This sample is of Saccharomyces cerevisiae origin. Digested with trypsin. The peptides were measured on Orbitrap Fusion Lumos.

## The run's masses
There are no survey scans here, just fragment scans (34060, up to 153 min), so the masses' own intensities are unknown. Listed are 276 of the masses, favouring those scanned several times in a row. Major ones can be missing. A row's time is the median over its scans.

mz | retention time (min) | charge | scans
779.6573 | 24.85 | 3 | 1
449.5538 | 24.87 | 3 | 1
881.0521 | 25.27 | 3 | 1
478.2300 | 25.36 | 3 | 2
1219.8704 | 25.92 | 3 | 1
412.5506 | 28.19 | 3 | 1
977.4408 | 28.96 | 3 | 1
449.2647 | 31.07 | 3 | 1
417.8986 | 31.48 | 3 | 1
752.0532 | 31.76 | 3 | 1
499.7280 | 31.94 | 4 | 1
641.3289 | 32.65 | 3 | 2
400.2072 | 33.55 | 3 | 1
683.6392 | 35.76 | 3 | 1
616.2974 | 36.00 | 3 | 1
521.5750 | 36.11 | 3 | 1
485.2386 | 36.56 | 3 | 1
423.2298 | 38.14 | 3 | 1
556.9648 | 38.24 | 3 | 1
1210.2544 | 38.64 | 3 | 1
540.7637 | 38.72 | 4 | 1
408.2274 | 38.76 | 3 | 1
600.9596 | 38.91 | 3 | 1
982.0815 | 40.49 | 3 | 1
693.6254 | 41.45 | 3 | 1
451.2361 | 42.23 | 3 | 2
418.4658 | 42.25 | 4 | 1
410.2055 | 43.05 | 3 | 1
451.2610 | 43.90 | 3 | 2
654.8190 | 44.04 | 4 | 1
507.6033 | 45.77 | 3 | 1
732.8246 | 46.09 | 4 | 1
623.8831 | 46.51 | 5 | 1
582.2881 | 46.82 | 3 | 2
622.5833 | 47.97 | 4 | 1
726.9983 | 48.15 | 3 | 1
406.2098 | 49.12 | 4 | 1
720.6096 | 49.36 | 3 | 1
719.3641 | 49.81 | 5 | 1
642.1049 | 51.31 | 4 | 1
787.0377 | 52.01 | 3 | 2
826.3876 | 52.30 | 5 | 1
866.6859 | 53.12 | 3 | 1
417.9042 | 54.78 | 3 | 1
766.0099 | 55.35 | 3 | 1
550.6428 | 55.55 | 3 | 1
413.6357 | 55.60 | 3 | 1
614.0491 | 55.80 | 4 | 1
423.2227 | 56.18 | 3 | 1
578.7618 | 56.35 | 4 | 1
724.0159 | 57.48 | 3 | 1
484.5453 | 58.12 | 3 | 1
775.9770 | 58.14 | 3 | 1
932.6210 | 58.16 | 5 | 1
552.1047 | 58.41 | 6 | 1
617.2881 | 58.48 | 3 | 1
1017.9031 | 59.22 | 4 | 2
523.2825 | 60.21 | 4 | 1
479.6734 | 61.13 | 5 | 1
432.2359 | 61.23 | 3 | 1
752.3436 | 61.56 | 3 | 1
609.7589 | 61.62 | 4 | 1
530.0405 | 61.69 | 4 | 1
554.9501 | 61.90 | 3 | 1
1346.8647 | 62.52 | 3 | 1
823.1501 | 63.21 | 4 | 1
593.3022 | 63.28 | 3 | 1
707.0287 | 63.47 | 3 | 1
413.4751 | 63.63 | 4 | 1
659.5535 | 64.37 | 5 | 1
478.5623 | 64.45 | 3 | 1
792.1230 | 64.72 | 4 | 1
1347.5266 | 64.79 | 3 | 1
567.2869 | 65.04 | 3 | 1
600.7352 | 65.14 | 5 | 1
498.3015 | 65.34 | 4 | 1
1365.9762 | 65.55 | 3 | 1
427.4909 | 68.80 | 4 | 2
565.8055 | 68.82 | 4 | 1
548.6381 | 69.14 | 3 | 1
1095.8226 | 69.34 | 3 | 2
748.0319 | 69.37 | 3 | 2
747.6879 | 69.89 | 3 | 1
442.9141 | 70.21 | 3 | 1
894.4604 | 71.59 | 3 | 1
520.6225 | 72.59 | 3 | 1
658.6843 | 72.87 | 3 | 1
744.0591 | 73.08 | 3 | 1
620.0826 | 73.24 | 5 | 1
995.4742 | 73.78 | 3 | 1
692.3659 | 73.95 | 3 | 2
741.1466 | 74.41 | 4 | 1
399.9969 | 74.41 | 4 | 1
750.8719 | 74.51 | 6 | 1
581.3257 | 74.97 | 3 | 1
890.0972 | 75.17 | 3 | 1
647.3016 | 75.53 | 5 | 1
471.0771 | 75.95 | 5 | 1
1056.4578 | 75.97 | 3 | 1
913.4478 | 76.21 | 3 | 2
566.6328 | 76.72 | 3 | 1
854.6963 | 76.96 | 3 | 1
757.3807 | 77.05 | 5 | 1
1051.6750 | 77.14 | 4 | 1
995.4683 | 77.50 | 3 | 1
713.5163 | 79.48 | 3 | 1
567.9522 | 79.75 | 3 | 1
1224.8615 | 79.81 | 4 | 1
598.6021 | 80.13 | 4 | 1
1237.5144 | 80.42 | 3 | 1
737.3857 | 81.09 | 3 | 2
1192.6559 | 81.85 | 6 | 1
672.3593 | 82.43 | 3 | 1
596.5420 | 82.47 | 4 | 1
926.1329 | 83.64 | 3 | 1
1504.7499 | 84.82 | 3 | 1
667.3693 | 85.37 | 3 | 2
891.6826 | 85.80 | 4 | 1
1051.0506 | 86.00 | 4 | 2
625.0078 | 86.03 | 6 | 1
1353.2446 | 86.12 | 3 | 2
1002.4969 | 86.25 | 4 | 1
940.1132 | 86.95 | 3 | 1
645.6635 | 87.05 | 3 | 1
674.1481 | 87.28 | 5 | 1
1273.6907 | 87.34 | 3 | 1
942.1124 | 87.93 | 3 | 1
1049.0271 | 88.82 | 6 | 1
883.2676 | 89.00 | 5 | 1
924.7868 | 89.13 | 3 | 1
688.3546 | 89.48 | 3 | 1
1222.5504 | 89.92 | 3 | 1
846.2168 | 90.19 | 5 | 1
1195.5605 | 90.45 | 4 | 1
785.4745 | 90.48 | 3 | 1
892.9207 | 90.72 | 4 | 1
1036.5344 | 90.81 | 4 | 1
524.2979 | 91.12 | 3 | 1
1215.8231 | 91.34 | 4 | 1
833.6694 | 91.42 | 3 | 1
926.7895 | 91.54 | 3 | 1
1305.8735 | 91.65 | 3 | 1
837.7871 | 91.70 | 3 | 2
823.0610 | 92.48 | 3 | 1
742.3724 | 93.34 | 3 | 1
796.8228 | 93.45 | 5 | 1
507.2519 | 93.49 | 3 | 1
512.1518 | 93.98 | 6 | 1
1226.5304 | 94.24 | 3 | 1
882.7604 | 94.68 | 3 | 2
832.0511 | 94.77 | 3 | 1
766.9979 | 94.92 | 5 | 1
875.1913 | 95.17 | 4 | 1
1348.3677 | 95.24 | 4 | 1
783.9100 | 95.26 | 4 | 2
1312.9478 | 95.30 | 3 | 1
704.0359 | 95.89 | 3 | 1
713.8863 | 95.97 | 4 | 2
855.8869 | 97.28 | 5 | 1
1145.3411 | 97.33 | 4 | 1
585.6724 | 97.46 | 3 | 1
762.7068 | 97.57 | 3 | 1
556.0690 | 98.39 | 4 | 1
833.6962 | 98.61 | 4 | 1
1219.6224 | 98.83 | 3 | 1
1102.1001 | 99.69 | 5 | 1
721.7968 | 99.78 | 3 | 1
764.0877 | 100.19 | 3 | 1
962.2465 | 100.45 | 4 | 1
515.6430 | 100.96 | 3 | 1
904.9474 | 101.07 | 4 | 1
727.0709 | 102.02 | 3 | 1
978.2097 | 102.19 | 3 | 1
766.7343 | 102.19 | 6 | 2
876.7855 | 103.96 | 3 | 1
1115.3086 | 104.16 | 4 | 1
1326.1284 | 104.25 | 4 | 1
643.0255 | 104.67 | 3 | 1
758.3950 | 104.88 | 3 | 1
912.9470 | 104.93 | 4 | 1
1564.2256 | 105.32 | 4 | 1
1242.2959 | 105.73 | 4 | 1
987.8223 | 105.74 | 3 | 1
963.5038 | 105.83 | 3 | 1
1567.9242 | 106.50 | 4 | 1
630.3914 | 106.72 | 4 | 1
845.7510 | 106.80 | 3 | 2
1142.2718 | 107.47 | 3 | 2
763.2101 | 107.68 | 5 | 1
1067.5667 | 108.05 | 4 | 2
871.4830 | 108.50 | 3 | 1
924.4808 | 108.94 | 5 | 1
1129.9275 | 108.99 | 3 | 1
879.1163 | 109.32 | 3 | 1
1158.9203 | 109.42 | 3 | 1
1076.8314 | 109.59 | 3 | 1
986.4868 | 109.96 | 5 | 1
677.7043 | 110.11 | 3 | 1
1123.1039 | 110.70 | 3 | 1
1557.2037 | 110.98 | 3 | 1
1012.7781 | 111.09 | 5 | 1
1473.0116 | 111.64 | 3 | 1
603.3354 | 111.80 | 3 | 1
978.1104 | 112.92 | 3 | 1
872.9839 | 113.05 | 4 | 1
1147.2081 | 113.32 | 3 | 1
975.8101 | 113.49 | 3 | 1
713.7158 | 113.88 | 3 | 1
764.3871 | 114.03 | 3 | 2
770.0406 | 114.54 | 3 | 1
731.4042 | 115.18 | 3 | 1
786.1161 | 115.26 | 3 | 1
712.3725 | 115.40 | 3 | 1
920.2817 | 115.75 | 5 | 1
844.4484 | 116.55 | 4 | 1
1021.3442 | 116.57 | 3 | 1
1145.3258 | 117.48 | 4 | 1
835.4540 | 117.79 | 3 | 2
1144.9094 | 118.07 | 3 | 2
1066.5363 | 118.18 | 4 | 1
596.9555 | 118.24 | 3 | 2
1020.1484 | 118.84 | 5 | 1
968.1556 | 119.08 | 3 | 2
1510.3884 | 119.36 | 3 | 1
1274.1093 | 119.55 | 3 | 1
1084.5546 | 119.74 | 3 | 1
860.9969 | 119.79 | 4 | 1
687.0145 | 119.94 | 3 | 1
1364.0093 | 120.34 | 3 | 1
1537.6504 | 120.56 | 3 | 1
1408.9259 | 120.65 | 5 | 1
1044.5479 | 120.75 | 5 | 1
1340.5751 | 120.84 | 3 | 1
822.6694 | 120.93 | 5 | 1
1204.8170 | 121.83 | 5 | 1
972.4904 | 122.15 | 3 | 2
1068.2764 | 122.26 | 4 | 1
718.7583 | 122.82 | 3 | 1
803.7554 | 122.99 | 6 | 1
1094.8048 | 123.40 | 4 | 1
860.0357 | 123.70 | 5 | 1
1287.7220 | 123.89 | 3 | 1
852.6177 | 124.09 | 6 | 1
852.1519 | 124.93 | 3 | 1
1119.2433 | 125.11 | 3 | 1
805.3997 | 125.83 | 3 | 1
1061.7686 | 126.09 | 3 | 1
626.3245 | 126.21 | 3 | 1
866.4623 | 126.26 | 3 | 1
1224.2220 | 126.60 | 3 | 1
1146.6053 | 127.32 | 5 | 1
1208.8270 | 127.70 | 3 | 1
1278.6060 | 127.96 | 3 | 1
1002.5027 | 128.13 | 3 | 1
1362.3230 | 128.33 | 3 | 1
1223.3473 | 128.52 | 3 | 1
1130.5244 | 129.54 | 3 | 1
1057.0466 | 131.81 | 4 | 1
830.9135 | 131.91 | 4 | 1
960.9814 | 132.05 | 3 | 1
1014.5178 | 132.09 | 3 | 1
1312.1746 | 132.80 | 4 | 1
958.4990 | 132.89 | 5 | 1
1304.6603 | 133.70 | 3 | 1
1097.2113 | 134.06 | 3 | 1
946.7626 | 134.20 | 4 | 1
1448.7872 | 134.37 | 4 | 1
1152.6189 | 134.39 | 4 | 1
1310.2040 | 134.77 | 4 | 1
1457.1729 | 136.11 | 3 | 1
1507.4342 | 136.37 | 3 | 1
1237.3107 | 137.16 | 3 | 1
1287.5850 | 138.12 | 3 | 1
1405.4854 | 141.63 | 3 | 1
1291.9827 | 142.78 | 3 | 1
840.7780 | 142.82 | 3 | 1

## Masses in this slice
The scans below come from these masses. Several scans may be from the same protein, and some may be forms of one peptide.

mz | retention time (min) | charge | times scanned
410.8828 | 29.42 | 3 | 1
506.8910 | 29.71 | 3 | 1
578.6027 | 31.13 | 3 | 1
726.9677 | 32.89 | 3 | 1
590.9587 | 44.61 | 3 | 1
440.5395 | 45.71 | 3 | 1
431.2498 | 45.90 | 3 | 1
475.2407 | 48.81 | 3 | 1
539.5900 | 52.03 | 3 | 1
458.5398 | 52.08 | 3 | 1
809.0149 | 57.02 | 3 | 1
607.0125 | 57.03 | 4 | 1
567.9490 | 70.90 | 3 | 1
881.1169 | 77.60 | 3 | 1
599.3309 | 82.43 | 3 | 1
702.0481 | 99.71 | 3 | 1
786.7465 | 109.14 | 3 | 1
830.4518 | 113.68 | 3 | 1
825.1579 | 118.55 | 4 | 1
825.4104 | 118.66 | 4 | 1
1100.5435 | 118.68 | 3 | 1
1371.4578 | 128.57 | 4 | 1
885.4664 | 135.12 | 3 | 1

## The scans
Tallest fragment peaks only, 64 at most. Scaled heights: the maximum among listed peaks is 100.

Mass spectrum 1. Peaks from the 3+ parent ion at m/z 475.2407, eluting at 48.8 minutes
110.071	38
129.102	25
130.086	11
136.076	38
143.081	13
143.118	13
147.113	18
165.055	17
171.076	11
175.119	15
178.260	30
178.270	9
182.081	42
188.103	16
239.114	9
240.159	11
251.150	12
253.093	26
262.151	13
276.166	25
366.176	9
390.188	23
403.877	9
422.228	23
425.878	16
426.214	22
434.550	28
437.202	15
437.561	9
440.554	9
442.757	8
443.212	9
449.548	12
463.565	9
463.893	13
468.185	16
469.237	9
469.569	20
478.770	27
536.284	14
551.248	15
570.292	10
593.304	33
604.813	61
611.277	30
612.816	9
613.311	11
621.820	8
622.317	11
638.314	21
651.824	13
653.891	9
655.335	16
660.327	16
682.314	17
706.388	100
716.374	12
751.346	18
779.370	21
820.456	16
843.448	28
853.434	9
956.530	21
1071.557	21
Peak labels:
182.081: y1
437.202: y4
593.304: y5
706.388: y6
843.448: y7
422.228: y7++
956.530: y8
478.770: y8++
1071.557: y9
536.284: y9++
604.813: y10++
655.335: y11++
468.185: b4
621.820: b11++
612.816: b11-H2O++
613.311: b11-NH3++
188.103: a2
469.237: precursor-H2O+++
469.569: precursor-NH3+++
239.114: int(TH)
251.150: int(LH)
253.093: int(HD)
366.176: int(HDL)
110.071: H immonium
136.076: Y immonium
622.317: b11++ iso1
ID: NTHDLHLRPGTY (very high)
Source protein: Conserved protein (SCY_4428, A6ZMW2) (or a close relative)

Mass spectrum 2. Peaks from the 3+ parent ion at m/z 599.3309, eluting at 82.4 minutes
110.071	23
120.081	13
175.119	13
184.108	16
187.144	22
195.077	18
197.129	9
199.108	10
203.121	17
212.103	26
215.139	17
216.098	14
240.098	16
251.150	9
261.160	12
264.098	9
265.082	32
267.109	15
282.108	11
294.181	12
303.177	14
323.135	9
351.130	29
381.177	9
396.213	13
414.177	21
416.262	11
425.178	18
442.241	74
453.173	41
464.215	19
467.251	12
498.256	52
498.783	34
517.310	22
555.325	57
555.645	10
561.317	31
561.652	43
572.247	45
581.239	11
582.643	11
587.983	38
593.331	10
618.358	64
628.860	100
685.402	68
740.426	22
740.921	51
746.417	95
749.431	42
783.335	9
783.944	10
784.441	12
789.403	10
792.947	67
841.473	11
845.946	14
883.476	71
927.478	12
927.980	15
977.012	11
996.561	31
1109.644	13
Peak labels:
175.119: y1
303.177: y3
416.262: y4
517.310: y5
618.358: y6
746.417: y7
883.476: y8
442.241: y8++
996.561: y9
498.783: y9++
1109.644: y10
555.325: y10++
628.860: y11++
685.402: y12++
749.431: y13++
792.947: y14++
841.473: y15++
561.317: y15+++
212.103: b2
740.426: y13-H2O++
740.921: y13-NH3++
783.944: y14-H2O++
784.441: y14-NH3++
195.077: b2-NH3
282.108: b3-NH3
184.108: a2
593.331: precursor-H2O+++
187.144: int(TL-CO)
197.129: int(TL-H2O)
215.139: int(TL)
216.098: int(SQ)
251.150: int(LH)
261.160: int(LF)
110.071: H immonium
120.081: F immonium
561.652: y15+++ iso1
ID: NPSQLFLLHQTTLGAR (very high)
Source protein: Triacylglycerol lipase 5 (TGL5, Q12043)

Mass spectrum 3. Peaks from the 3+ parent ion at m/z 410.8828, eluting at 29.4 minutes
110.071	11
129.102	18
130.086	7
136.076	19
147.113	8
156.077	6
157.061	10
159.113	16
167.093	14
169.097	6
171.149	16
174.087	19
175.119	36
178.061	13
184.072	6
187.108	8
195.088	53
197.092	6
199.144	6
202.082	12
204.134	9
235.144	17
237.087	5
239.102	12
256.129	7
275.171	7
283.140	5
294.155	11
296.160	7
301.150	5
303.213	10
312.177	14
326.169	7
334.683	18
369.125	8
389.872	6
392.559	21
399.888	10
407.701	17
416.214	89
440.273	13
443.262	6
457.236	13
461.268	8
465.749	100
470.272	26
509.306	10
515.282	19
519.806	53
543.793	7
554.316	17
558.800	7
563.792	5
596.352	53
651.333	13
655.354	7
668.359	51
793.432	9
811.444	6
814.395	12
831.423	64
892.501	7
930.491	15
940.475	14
Peak labels:
175.119: y1
303.213: y2
440.273: y3
554.316: y4
668.359: y5
334.683: y5++
831.423: y6
416.214: y6++
930.491: y7
465.749: y7++
515.282: y8++
558.800: y9++
202.082: b2
301.150: b3
651.333: y5-NH3
326.169: y5-NH3++
814.395: y6-NH3
407.701: y6-NH3++
457.236: y7-NH3++
184.072: b2-H2O
283.140: b3-H2O
174.087: a2
159.113: int(SV-CO)
169.097: int(SV-H2O)
171.149: int(VV-CO)
187.108: int(SV)
199.144: int(VV)
110.071: H immonium
136.076: Y immonium
ID: NSVVYNNHKR (very high)
Source protein: BEM1-interacting protein 1 (BOI1, P38041)

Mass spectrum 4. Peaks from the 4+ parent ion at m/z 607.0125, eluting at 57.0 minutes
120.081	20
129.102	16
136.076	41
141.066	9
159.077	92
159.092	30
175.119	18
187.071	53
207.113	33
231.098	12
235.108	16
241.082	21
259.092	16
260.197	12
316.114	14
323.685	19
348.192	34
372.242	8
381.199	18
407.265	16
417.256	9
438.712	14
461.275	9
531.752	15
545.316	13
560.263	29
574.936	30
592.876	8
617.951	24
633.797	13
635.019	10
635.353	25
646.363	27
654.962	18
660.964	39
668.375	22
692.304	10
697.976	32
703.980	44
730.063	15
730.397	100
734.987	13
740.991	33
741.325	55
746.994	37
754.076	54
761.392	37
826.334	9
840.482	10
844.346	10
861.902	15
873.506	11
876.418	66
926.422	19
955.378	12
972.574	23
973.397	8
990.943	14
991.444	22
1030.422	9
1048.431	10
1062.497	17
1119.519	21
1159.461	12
Peak labels:
175.119: y1
417.256: y3
545.316: y4
646.363: y5
323.685: y5++
761.392: y6
381.199: y6++
876.418: y7
438.712: y7++
1062.497: y8
531.752: y8++
1119.519: y9
560.263: y9++
633.797: y10++
861.902: y14++
574.936: y14+++
926.422: y15++
617.951: y15+++
990.943: y16++
660.964: y16+++
703.980: y17+++
746.994: y18+++
187.071: b2
316.114: b3
1159.461: b10
159.077: a2
231.098: int(EE-CO)
241.082: int(EE-H2O)
259.092: int(EE)
120.081: F immonium
159.092: W immonium
991.444: y16++ iso1
ID: DAEEEEGRDQFGWDDTQNKR (very high)
Source protein: BEM1-interacting protein 1 (BOI1, P38041)

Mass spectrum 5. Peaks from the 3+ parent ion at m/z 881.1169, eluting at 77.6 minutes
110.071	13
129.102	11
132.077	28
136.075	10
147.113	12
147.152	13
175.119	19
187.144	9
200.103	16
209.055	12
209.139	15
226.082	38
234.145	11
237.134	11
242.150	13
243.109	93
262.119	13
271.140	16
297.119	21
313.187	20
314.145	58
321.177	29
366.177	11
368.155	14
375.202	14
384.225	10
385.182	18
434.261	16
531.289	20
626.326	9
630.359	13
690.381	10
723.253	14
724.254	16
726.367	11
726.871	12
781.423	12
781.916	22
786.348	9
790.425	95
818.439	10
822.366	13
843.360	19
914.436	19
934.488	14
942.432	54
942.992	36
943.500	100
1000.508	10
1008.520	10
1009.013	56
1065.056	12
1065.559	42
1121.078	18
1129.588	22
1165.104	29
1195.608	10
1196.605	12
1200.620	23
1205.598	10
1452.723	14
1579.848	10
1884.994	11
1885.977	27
Peak labels:
147.113: y1
234.145: y2
321.177: y3
434.261: y4
690.381: y6
818.439: y7
942.992: y17++
1008.520: y18++
1065.056: y19++
243.109: b2
314.145: b3
385.182: b4
626.326: b6
1196.605: b12
129.102: y1-H2O
226.082: b2-NH3
297.119: b3-NH3
368.155: b4-NH3
1195.608: b22-H2O++
271.140: int(QAA)
313.187: int(AQL)
384.225: int(AAQL)
ID: NQAAQLMPAATVNRDEIQQQISSK (very high)
Source protein: BEM1-interacting protein 1 (BOI1, P38041)

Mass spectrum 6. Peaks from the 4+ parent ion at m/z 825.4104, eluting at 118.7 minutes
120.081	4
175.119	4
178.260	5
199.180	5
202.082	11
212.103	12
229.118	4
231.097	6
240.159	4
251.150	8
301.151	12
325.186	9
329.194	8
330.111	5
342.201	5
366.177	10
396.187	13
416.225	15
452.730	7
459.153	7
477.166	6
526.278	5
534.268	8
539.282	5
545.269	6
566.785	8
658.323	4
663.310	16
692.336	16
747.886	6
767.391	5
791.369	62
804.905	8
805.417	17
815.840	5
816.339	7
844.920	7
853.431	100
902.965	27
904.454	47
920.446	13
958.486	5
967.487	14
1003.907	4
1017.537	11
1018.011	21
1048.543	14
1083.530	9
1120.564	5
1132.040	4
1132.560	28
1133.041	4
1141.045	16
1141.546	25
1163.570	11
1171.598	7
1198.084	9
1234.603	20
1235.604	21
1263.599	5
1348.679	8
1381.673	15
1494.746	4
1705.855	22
Peak labels:
175.119: y1
329.194: y3
416.225: y4
545.269: y5
692.336: y6
805.417: y7
920.446: y8
1048.543: y9
1163.570: y10
1234.603: y11
1381.673: y12
1494.746: y13
747.886: y13++
804.905: y14++
1705.855: y15
853.431: y15++
902.965: y16++
967.487: y17++
1018.011: y18++
1083.530: y19++
1141.045: y20++
251.150: b2
366.177: b3
534.268: b5
663.310: b6
791.369: b7
396.187: b7++
904.454: b8
452.730: b8++
1017.537: b9
1132.560: b10
566.785: b10++
1263.599: b11
844.920: y15-NH3++
958.486: y17-H2O++
1132.040: y20-H2O++
1235.604: a11
212.103: int(PN)
229.118: int(LD)
231.097: int(TE)
325.186: int(PNL)
342.201: int(ILD)
477.166: int(DMTE)
539.282: int(PAEQI)
658.323: int(PNLFAD)
120.081: F immonium
1141.546: y20++ iso1
ID: LHDPAEQILDMTEVPNLFADKDIFESPGR picked at isotope +1 (very high)
Source protein: BEM1-interacting protein 1 (BOI1, P38041)

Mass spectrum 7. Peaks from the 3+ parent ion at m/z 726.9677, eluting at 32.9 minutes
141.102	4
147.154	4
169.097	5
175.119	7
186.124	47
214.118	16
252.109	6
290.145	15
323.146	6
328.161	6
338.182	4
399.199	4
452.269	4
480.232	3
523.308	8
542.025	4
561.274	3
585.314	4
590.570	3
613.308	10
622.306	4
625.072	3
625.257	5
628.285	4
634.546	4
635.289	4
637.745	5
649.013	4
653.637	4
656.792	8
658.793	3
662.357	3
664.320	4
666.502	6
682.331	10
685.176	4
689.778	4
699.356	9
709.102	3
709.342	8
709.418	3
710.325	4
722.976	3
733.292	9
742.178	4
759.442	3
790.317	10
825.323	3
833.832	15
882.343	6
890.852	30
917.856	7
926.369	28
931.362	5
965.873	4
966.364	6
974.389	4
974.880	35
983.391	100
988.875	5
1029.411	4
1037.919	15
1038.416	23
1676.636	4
Peak labels:
175.119: y1
290.145: y2
561.274: y4
625.257: y10++
689.778: y11++
733.292: y12++
790.317: y13++
833.832: y14++
890.852: y15++
926.369: y16++
983.391: y17++
214.118: b2
328.161: b3
399.199: b4
825.323: y14-NH3++
882.343: y15-NH3++
917.856: y16-NH3++
974.389: y17-H2O++
974.880: y17-NH3++
186.124: a2
ID: NVNANSNSETENDNDRDDR (very high)
Source protein: Membrane-anchored lipid-binding protein YSP2 (YSP2, Q06681)

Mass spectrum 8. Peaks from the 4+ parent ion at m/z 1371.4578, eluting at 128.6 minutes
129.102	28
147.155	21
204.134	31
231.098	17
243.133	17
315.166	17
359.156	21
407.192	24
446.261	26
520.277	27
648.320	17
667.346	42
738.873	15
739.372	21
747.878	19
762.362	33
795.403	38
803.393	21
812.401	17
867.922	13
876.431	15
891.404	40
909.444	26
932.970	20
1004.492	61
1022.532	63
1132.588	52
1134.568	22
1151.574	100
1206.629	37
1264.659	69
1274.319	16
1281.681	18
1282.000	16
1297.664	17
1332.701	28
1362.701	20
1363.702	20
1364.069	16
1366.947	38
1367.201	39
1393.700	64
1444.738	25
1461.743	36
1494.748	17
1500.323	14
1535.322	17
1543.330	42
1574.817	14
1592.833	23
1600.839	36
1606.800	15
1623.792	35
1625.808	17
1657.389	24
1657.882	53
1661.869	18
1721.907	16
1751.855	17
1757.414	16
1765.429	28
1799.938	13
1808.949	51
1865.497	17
Peak labels: -
ID: not identified

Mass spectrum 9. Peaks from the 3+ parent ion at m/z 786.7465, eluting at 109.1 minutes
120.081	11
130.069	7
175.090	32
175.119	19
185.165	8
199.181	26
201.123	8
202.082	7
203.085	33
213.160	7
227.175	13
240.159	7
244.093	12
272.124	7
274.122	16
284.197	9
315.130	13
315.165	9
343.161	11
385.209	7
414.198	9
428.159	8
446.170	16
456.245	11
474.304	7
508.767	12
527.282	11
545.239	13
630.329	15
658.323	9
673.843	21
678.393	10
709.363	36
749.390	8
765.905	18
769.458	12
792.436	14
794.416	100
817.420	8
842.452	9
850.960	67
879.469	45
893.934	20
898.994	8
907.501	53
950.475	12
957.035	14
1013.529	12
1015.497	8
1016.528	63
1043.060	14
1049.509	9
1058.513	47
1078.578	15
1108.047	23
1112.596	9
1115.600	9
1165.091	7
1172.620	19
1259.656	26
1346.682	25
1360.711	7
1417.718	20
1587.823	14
Peak labels:
175.119: y1
474.304: y4
678.393: y6
792.436: y7
879.469: y8
1016.528: y9
508.767: y9++
1115.600: y10
1172.620: y11
1259.656: y12
630.329: y12++
1346.682: y13
673.843: y13++
1417.718: y14
709.363: y14++
765.905: y15++
1587.823: y16
794.416: y16++
850.960: y17++
907.501: y18++
957.035: y19++
1043.060: y21++
1078.578: y22++
203.085: b2
274.122: b3
446.170: b5
545.239: b6
658.323: b7
842.452: y17-NH3++
898.994: y18-NH3++
428.159: b5-H2O
175.090: a2
185.165: int(VL-CO)
199.181: int(LL-CO)
201.123: int(SL)
202.082: int(SN)
213.160: int(VL)
227.175: int(LL)
244.093: int(AGD)
272.124: int(GDV)
284.197: int(LLG)
315.130: int(AAGD)
343.161: int(AGDV)
385.209: int(GDVL)
120.081: F immonium
ID: MAAGDVLLGLASSGVHSNGFSLVR (very high)
Source protein: Bifunctional purine biosynthetic protein ADE5,7 (ADE57, P07244)

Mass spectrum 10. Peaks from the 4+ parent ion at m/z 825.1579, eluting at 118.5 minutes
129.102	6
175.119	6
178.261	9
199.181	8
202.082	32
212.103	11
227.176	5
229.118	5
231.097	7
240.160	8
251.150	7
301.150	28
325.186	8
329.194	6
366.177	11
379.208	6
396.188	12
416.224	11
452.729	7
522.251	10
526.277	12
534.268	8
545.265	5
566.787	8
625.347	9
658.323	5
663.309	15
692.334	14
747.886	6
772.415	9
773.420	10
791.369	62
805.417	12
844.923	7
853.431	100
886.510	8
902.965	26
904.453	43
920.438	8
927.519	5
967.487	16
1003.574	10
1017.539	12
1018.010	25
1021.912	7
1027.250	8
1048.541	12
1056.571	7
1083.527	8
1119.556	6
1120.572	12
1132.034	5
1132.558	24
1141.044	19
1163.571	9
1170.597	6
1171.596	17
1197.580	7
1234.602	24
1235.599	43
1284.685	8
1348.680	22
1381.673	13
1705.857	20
Peak labels:
175.119: y1
329.194: y3
416.224: y4
545.265: y5
692.334: y6
805.417: y7
920.438: y8
1048.541: y9
1163.571: y10
1234.602: y11
1381.673: y12
747.886: y13++
1705.857: y15
853.431: y15++
902.965: y16++
967.487: y17++
1018.010: y18++
1083.527: y19++
1141.044: y20++
1197.580: y21++
251.150: b2
366.177: b3
534.268: b5
663.309: b6
791.369: b7
396.188: b7++
904.453: b8
452.729: b8++
1017.539: b9
1132.558: b10
566.787: b10++
844.923: y15-NH3++
1132.034: y20-H2O++
199.181: int(IL-CO)
212.103: int(PN)
227.176: int(IL)
229.118: int(LD)
231.097: int(TE)
325.186: int(PNL)
658.323: int(PNLFAD)
ID: LHDPAEQILDMTEVPNLFADKDIFESPGR (very high)
Source protein: BEM1-interacting protein 1 (BOI1, P38041)

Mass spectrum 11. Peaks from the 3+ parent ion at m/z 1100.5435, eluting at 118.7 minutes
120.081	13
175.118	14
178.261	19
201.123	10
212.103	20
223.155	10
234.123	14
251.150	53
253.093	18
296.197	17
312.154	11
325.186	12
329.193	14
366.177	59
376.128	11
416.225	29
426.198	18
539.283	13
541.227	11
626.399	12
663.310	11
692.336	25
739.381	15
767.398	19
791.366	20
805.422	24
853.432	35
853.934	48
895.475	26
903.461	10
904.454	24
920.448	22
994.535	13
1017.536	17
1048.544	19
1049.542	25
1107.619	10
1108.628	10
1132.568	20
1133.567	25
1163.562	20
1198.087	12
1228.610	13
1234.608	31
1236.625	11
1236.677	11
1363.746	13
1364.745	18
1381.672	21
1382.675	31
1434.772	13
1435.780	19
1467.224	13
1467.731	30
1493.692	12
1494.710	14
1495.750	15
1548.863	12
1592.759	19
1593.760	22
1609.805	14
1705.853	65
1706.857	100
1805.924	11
Peak labels:
175.118: y1
329.193: y3
416.225: y4
692.336: y6
805.422: y7
920.448: y8
1048.544: y9
1163.562: y10
1234.608: y11
1381.672: y12
1705.853: y15
853.432: y15++
1382.675: y24++
251.150: b2
366.177: b3
663.310: b6
791.366: b7
904.454: b8
1017.536: b9
1132.568: b10
1493.692: b13
1592.759: b14
223.155: a2
212.103: int(PN)
253.093: int(HD)
325.186: int(PNL)
426.198: int(PAEQ)
539.283: int(PAEQI)
120.081: F immonium
853.934: y15++ iso1
1049.542: y9 iso1
1133.567: b10 iso1
1593.760: b14 iso1
1706.857: y15 iso1
ID: LHDPAEQILDMTEVPNLFADKDIFESPGR picked at isotope +2 (high); or LHDPAEQILDMTEVPN[Deamidated]LFADKDIFESPGR picked at isotope +1 (very low)
Source protein: BEM1-interacting protein 1 (BOI1, P38041)

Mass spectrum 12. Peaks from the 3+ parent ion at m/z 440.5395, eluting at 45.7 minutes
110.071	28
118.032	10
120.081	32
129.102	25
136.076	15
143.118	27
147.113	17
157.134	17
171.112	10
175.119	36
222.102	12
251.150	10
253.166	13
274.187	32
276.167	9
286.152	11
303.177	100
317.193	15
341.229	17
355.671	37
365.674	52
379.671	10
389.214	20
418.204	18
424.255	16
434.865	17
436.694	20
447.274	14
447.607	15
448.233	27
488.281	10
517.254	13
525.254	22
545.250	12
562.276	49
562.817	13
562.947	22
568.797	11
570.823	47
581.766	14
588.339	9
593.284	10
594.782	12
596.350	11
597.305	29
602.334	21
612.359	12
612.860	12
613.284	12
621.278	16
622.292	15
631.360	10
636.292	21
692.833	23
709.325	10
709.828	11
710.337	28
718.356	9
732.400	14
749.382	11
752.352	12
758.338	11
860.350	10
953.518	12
Peak labels:
175.119: y1
317.193: y3
448.233: y4
562.276: y5
621.278: b4
758.338: b5
379.671: b5++
436.694: b6++
545.250: y5-NH3
593.284: a4
434.865: precursor-NH3+++
110.071: H immonium
136.076: Y immonium
ID: DRYWHNMAAR (very high)
Source protein: Myosin-5 (MYO5, Q04439)

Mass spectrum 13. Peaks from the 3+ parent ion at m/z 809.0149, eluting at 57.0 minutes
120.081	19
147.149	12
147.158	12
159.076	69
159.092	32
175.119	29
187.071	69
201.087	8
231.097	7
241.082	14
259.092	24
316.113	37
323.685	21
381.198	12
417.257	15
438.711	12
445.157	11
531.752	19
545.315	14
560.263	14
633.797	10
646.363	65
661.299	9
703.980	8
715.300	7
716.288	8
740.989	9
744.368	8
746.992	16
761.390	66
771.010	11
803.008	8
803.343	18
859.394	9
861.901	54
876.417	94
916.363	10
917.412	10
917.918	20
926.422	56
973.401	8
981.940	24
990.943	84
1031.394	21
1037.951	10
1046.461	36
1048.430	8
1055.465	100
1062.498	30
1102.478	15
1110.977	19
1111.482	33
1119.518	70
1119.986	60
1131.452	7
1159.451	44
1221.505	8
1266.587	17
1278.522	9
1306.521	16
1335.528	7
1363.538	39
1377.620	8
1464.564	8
Same neutral mass as scan 4, in a different charge state and at about the same time. The peaks in common include scan 4's y9, y9++, y10++, y14++, y15++, y16++, y17+++ and y18+++.
Peak labels:
175.119: y1
417.257: y3
545.315: y4
646.363: y5
323.685: y5++
761.390: y6
381.198: y6++
876.417: y7
438.711: y7++
1062.498: y8
531.752: y8++
1119.518: y9
560.263: y9++
1266.587: y10
633.797: y10++
861.901: y14++
926.422: y15++
990.943: y16++
1055.465: y17++
703.980: y17+++
1119.986: y18++
746.992: y18+++
187.071: b2
316.113: b3
445.157: b4
916.363: b8
1031.394: b9
1159.451: b10
1306.521: b11
1363.538: b12
744.368: y6-NH3
859.394: y7-NH3
1377.620: y11-NH3
917.412: y15-H2O++
981.940: y16-H2O++
1046.461: y17-H2O++
1110.977: y18-H2O++
1111.482: y18-NH3++
159.076: a2
1131.452: a10
1278.522: a11
803.008: precursor-H2O+++
803.343: precursor-NH3+++
201.087: int(AE)
231.097: int(EE-CO)
241.082: int(EE-H2O)
259.092: int(EE)
120.081: F immonium
159.092: W immonium
917.918: y15-H2O++ iso1
ID: DAEEEEGRDQFGWDDTQNKR (very high)
Source protein: BEM1-interacting protein 1 (BOI1, P38041)

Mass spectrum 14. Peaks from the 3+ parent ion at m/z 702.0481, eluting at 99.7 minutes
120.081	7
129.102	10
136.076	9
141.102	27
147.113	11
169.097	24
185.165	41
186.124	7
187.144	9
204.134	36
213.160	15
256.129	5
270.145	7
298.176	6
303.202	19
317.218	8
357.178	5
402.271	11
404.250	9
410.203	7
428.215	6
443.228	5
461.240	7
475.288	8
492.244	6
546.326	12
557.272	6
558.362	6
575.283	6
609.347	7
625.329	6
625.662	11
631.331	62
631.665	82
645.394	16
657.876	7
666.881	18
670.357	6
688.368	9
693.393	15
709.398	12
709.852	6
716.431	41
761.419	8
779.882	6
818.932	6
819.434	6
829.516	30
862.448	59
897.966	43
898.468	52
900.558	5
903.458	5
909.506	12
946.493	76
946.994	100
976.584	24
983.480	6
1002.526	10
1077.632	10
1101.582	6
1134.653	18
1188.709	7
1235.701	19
Peak labels:
147.113: y1
204.134: y2
317.218: y3
404.250: y4
475.288: y5
546.326: y6
909.506: y9
761.419: y14++
818.932: y15++
862.448: y16++
897.966: y17++
946.493: y18++
631.331: y18+++
213.160: b2
129.102: y1-H2O
186.124: y2-H2O
185.165: a2
256.129: int(PAS)
136.076: Y immonium
631.665: y18+++ iso1
819.434: y15++ iso1
898.468: y17++ iso1
946.994: y18++ iso1
ID: VLPASDDDRLISLYAASLGK (very high)
Source protein: BEM1-interacting protein 1 (BOI1, P38041)

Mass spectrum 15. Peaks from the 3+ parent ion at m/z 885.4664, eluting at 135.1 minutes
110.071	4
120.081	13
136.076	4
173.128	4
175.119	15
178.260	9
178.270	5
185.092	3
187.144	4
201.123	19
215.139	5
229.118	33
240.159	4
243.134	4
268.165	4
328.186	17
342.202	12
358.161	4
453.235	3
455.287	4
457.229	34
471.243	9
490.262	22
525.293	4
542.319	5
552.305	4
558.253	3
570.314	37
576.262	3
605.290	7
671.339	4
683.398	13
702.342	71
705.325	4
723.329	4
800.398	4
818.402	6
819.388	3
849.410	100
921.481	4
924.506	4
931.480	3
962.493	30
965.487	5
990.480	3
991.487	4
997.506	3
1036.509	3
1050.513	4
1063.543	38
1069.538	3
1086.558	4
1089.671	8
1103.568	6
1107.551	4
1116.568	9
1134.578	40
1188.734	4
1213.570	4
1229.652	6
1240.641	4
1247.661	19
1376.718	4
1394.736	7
Peak labels:
175.119: y1
490.262: y4
605.290: y5
702.342: y6
849.410: y7
962.493: y8
1063.543: y9
1134.578: y10
1247.661: y11
1394.736: y12
229.118: b2
328.186: b3
457.229: b4
570.314: b5
683.398: b6
1116.568: y10-H2O
1229.652: y11-H2O
1376.718: y12-H2O
552.305: b5-H2O
924.506: b9-H2O
1240.641: b12-H2O
201.123: a2
542.319: a5
187.144: int(TI-CO)
215.139: int(TI)
243.134: int(EL)
342.202: int(LVE)
455.287: int(LVEL)
120.081: F immonium
ID: DLVELIGTTTNTFLATIFPDTVDR picked at isotope +2 (very high)
Source protein: Myosin-5 (MYO5, Q04439)

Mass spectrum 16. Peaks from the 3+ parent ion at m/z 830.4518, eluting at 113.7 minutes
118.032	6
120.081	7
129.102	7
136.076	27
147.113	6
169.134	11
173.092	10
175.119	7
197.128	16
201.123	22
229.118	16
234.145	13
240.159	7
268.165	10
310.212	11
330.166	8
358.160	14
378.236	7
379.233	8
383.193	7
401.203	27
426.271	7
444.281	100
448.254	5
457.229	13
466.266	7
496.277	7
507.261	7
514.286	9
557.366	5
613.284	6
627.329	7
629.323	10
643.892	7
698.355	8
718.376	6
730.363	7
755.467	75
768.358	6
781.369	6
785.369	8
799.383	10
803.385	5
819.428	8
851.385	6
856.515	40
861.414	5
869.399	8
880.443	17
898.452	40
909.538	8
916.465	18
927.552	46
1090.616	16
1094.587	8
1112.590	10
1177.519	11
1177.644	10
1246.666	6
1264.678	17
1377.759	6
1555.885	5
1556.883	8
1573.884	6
Peak labels:
147.113: y1
234.145: y2
444.281: y4
557.366: y5
755.467: y7
378.236: y7++
856.515: y8
927.552: y9
1090.616: y10
1177.644: y11
1264.678: y12
1377.759: y13
1573.884: y15
173.092: b2
401.203: b4
514.286: b5
730.363: b7
916.465: b9
1112.590: b11
129.102: y1-H2O
426.271: y4-H2O
909.538: y9-H2O
1246.666: y12-H2O
1555.885: y15-H2O
268.165: b3-H2O
383.193: b4-H2O
496.277: b5-H2O
799.383: b8-H2O
898.452: b9-H2O
169.134: int(VP-CO)
197.128: int(VP)
201.123: int(IS)
229.118: int(ID)
310.212: int(PVI)
330.166: int(TID)
457.229: int(IDID)
136.076: Y immonium
1556.883: y15-H2O iso1
ID: ATIDIDTSVPVISSYATPTIPLSK (very high)
Source protein: BEM1-interacting protein 1 (BOI1, P38041)

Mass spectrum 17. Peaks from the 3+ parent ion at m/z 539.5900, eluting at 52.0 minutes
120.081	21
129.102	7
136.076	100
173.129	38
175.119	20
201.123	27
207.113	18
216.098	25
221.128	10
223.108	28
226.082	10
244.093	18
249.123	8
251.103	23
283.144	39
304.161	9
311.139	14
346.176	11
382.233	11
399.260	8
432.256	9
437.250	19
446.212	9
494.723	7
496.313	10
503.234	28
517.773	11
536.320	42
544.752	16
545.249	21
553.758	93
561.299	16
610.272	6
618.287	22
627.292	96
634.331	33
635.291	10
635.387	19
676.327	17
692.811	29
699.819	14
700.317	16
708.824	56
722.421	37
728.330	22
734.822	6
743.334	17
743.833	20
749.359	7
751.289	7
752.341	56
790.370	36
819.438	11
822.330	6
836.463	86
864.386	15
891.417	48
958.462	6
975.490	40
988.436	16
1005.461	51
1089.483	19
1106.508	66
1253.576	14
Peak labels:
175.119: y1
304.161: y2
432.256: y3
561.299: y4
676.327: y5
790.370: y6
891.417: y7
446.212: y7++
1005.461: y8
503.234: y8++
1106.508: y9
553.758: y9++
1253.576: y10
627.292: y10++
708.824: y11++
752.341: y12++
201.123: b2
988.436: y8-NH3
494.723: y8-NH3++
1089.483: y9-NH3
544.752: y9-H2O++
545.249: y9-NH3++
618.287: y10-H2O++
699.819: y11-H2O++
700.317: y11-NH3++
743.334: y12-H2O++
743.833: y12-NH3++
346.176: b3-H2O
173.129: a2
216.098: int(TN)
221.128: int(FT-CO)
223.108: int(SY-CO)
249.123: int(FT)
251.103: int(SY)
283.144: int(YF-CO)
311.139: int(YF)
120.081: F immonium
136.076: Y immonium
ID: LSYFTNTNDEKER (very high)
Source protein: BEM1-interacting protein 1 (BOI1, P38041)

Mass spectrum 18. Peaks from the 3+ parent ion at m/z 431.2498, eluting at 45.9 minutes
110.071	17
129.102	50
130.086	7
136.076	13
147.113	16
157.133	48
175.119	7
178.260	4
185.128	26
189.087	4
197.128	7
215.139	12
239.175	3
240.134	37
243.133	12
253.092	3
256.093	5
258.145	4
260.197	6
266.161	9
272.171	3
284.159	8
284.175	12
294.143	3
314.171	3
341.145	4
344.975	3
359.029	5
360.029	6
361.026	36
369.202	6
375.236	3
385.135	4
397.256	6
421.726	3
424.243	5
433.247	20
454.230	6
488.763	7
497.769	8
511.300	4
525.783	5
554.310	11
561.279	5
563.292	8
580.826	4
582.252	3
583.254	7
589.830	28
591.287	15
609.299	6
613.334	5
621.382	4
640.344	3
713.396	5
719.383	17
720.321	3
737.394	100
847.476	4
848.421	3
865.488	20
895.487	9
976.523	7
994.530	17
Peak labels:
147.113: y1
284.175: y2
397.256: y3
511.300: y4
640.344: y5
737.394: y6
369.202: y6++
865.488: y7
433.247: y7++
994.530: y8
497.769: y8++
554.310: y9++
589.830: y10++
185.128: b2
895.487: b8
129.102: y1-H2O
130.086: y1-NH3
266.161: y2-H2O
719.383: y6-H2O
847.476: y7-H2O
424.243: y7-H2O++
976.523: y8-H2O
488.763: y8-H2O++
580.826: y10-H2O++
157.133: a2
215.139: int(IE-CO)
240.134: int(EK-H2O)
243.133: int(IE)
258.145: int(EK)
314.171: int(AIE)
341.145: int(PEN)
454.230: int(PENL)
591.287: int(PENLH)
110.071: H immonium
ID: IAIEKPENLHK (very high)
Source protein: BEM1-interacting protein 1 (BOI1, P38041)

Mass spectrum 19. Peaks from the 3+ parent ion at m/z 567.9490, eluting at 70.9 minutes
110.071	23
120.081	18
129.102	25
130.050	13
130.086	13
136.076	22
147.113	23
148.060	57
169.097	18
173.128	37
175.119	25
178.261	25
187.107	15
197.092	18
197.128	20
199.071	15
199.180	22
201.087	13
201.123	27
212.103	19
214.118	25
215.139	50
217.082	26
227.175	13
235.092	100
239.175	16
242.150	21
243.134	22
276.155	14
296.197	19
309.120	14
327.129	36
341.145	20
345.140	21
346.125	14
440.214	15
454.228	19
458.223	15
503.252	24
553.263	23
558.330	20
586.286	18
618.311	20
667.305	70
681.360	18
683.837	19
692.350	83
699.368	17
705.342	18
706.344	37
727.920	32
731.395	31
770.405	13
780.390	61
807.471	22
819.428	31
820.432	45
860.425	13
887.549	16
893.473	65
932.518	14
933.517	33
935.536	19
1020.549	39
Peak labels:
147.113: y1
129.102: y1-H2O
130.086: y1-NH3
110.071: H immonium
136.076: Y immonium
ID: HLDYLLSPTSGPASDK picked at isotope +1 (very low)
Source protein: Membrane-anchored lipid-binding protein YSP2 (YSP2, Q06681), if the peptide is right

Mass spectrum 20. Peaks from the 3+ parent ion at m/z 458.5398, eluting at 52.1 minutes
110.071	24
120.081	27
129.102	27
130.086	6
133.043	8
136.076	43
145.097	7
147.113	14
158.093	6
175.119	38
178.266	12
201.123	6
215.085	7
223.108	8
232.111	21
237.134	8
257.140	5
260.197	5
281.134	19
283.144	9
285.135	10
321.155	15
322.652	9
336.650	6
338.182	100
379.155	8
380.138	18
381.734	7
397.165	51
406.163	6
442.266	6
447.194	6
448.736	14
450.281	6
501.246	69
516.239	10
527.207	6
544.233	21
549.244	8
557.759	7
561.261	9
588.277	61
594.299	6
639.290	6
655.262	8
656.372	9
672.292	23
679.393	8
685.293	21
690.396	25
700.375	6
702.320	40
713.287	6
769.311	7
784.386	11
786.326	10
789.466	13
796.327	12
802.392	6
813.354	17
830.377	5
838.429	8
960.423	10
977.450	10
Peak labels:
175.119: y1
338.182: y2
501.246: y3
588.277: y4
702.320: y5
830.377: y6
977.450: y7
557.759: y8++
397.165: b3
544.233: b4
672.292: b5
336.650: b5++
158.093: y1-NH3
321.155: y2-NH3
685.293: y5-NH3
813.354: y6-NH3
960.423: y7-NH3
549.244: y8-NH3++
379.155: b3-H2O
655.262: b5-NH3
769.311: b6-NH3
133.043: a1
232.111: a2
516.239: a4
237.134: int(VH)
257.140: int(HF-CO)
285.135: int(HF)
110.071: H immonium
120.081: F immonium
136.076: Y immonium
ID: C[Carbamidomethyl]VHFQNSYYR (very high)
Source protein: Bifunctional purine biosynthetic protein ADE5,7 (ADE57, P07244)

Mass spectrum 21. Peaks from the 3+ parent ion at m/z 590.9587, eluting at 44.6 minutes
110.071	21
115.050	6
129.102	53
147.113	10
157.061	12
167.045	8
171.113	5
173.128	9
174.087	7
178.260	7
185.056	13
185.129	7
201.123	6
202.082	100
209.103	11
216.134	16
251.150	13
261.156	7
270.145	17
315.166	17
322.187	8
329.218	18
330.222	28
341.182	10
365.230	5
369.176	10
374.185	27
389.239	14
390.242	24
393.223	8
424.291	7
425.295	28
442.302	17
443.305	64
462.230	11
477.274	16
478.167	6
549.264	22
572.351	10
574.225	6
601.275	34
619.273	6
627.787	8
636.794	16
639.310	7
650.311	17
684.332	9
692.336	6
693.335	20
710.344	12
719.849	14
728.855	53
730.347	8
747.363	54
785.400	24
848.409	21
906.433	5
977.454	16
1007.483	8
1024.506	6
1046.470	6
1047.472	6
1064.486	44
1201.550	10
Peak labels:
147.113: y1
261.156: y2
462.230: y4
549.264: y5
650.311: y6
747.363: y7
374.185: y7++
848.409: y8
977.454: y9
1064.486: y10
1201.550: y11
601.275: y11++
636.794: y12++
693.335: y13++
728.855: y14++
785.400: y15++
202.082: b2
315.166: b3
1024.506: b10
129.102: y1-H2O
1046.470: y10-H2O
627.787: y12-H2O++
684.332: y13-H2O++
719.849: y14-H2O++
185.056: b2-NH3
369.176: b4-NH3
906.433: b9-NH3
1007.483: b10-NH3
174.087: a2
185.129: int(IA)
209.103: int(AH)
322.187: int(LAH)
393.223: int(ALAH)
110.071: H immonium
1047.472: y10-H2O iso1
ID: SNIALAHSETPTSSNNK (very high)
Source protein: BEM1-interacting protein 1 (BOI1, P38041)

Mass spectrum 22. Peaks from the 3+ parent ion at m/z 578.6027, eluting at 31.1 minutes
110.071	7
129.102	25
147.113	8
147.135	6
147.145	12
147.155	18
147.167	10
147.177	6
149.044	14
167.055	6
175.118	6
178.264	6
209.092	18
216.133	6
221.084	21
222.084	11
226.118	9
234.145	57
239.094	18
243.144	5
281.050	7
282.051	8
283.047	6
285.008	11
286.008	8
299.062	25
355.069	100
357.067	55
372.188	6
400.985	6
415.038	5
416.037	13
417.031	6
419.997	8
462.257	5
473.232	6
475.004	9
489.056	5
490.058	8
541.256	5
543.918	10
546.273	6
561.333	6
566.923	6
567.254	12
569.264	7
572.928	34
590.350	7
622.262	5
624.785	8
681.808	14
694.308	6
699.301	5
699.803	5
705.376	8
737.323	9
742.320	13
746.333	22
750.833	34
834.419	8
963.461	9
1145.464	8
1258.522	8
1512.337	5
Peak labels:
147.113: y1
234.145: y2
462.257: y4
590.350: y5
705.376: y6
834.419: y7
963.461: y8
624.785: y11++
681.808: y12++
746.333: y13++
243.144: b2
372.188: b3
750.833: b13++
129.102: y1-H2O
216.133: y2-H2O
473.232: y8-H2O++
737.323: y13-H2O++
226.118: b2-NH3
742.320: b13-NH3++
572.928: precursor-NH3+++
ID: NKENNGNEEDKLDSK (very high)
Source protein: Protein IFH1 (IFH1, P39520)

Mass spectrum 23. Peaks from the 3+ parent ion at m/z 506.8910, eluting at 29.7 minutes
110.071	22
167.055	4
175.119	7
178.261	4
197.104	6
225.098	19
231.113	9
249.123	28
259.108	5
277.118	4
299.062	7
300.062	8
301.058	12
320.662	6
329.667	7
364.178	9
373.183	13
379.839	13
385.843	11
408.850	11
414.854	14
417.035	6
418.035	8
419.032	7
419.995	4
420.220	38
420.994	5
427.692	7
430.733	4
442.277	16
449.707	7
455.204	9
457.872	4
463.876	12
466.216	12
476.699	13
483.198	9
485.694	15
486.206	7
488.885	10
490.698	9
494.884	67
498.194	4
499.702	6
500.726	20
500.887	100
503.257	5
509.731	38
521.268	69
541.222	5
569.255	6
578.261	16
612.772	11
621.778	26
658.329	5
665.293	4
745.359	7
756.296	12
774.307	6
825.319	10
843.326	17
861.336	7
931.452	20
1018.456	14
Peak labels:
175.119: y1
420.220: y4
521.268: y5
658.329: y6
329.667: y6++
745.359: y7
373.183: y7++
466.216: y9++
1018.456: y10
509.731: y10++
578.261: y11++
385.843: y11+++
621.778: y12++
414.854: y12+++
463.876: y13+++
277.118: b2
774.307: b7
861.336: b8
499.702: b9++
503.257: y5-H2O
320.662: y6-H2O++
364.178: y7-H2O++
500.726: y10-H2O++
569.255: y11-H2O++
612.772: y12-H2O++
259.108: b2-H2O
483.198: b4-H2O
756.296: b7-H2O
843.326: b8-H2O
490.698: b9-H2O++
541.222: b10-H2O++
249.123: a2
500.887: precursor-H2O+++
197.104: int(SH-CO)
225.098: int(SH)
110.071: H immonium
ID: EFSHSGESHTGSTR (very high)
Source protein: Membrane-anchored lipid-binding protein YSP2 (YSP2, Q06681)

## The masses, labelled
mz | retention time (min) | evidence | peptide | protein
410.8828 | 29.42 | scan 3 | NSVVYNNHKR | BOI1
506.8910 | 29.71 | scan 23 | EFSHSGESHTGSTR | YSP2
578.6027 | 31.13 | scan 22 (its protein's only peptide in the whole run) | NKENNGNEEDKLDSK | IFH1 (rests on one peptide)
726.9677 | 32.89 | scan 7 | NVNANSNSETENDNDRDDR | YSP2
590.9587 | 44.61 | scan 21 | SNIALAHSETPTSSNNK | BOI1
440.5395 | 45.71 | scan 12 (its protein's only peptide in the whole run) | DRYWHNMAAR | MYO5 (rests on one peptide)
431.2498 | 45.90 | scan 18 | IAIEKPENLHK | BOI1
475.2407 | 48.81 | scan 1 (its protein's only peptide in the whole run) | NTHDLHLRPGTY | Conserved protein (A6ZMW2) (or a close relative) (rests on one peptide)
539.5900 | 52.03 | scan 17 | LSYFTNTNDEKER | BOI1
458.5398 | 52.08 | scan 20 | C[Carbamidomethyl]VHFQNSYYR | ADE57
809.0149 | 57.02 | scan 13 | DAEEEEGRDQFGWDDTQNKR | BOI1
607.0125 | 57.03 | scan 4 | DAEEEEGRDQFGWDDTQNKR | BOI1
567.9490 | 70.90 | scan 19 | HLDYLLSPTSGPASDK picked at isotope +1 (only a guess) | YSP2, if the peptide is right
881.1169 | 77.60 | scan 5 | NQAAQLMPAATVNRDEIQQQISSK | BOI1
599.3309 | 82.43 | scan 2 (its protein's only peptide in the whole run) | NPSQLFLLHQTTLGAR | TGL5 (rests on one peptide)
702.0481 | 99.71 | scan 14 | VLPASDDDRLISLYAASLGK | BOI1
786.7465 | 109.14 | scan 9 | MAAGDVLLGLASSGVHSNGFSLVR | ADE57
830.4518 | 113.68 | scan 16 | ATIDIDTSVPVISSYATPTIPLSK | BOI1
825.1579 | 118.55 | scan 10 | LHDPAEQILDMTEVPNLFADKDIFESPGR | BOI1
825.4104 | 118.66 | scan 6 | LHDPAEQILDMTEVPNLFADKDIFESPGR picked at isotope +1 | BOI1
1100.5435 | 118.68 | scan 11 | LHDPAEQILDMTEVPNLFADKDIFESPGR picked at isotope +2 | BOI1
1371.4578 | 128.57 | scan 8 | no label | -
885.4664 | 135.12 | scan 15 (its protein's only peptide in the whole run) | DLVELIGTTTNTFLATIFPDTVDR picked at isotope +2 | MYO5 (rests on one peptide)

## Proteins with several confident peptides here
- Scans 3, 4, 5, 6, 10, 11, 13, 14, 16, 17, 18 and 21: 9 peptides of BEM1-interacting protein 1 (BOI1, P38041). These scans cover residues 75-85, 311-334, 368-396, 513-522, 661-677, 806-818, 828-847, 893-916 and 932-951 of its 980 residues.
- Scans 7 and 23: 2 peptides of Membrane-anchored lipid-binding protein YSP2 (YSP2, Q06681). These scans cover residues 262-275 and 392-410 of its 1438 residues. Scan 19 may belong here too.
- Scans 9 and 20: 2 peptides of Bifunctional purine biosynthetic protein ADE5,7 (ADE57, P07244). These scans cover residues 423-432 and 623-646 of its 802 residues.
- Scans 12 and 15: 2 peptides of Myosin-5 (MYO5, Q04439). These scans cover residues 548-571 and 715-724 of its 1219 residues.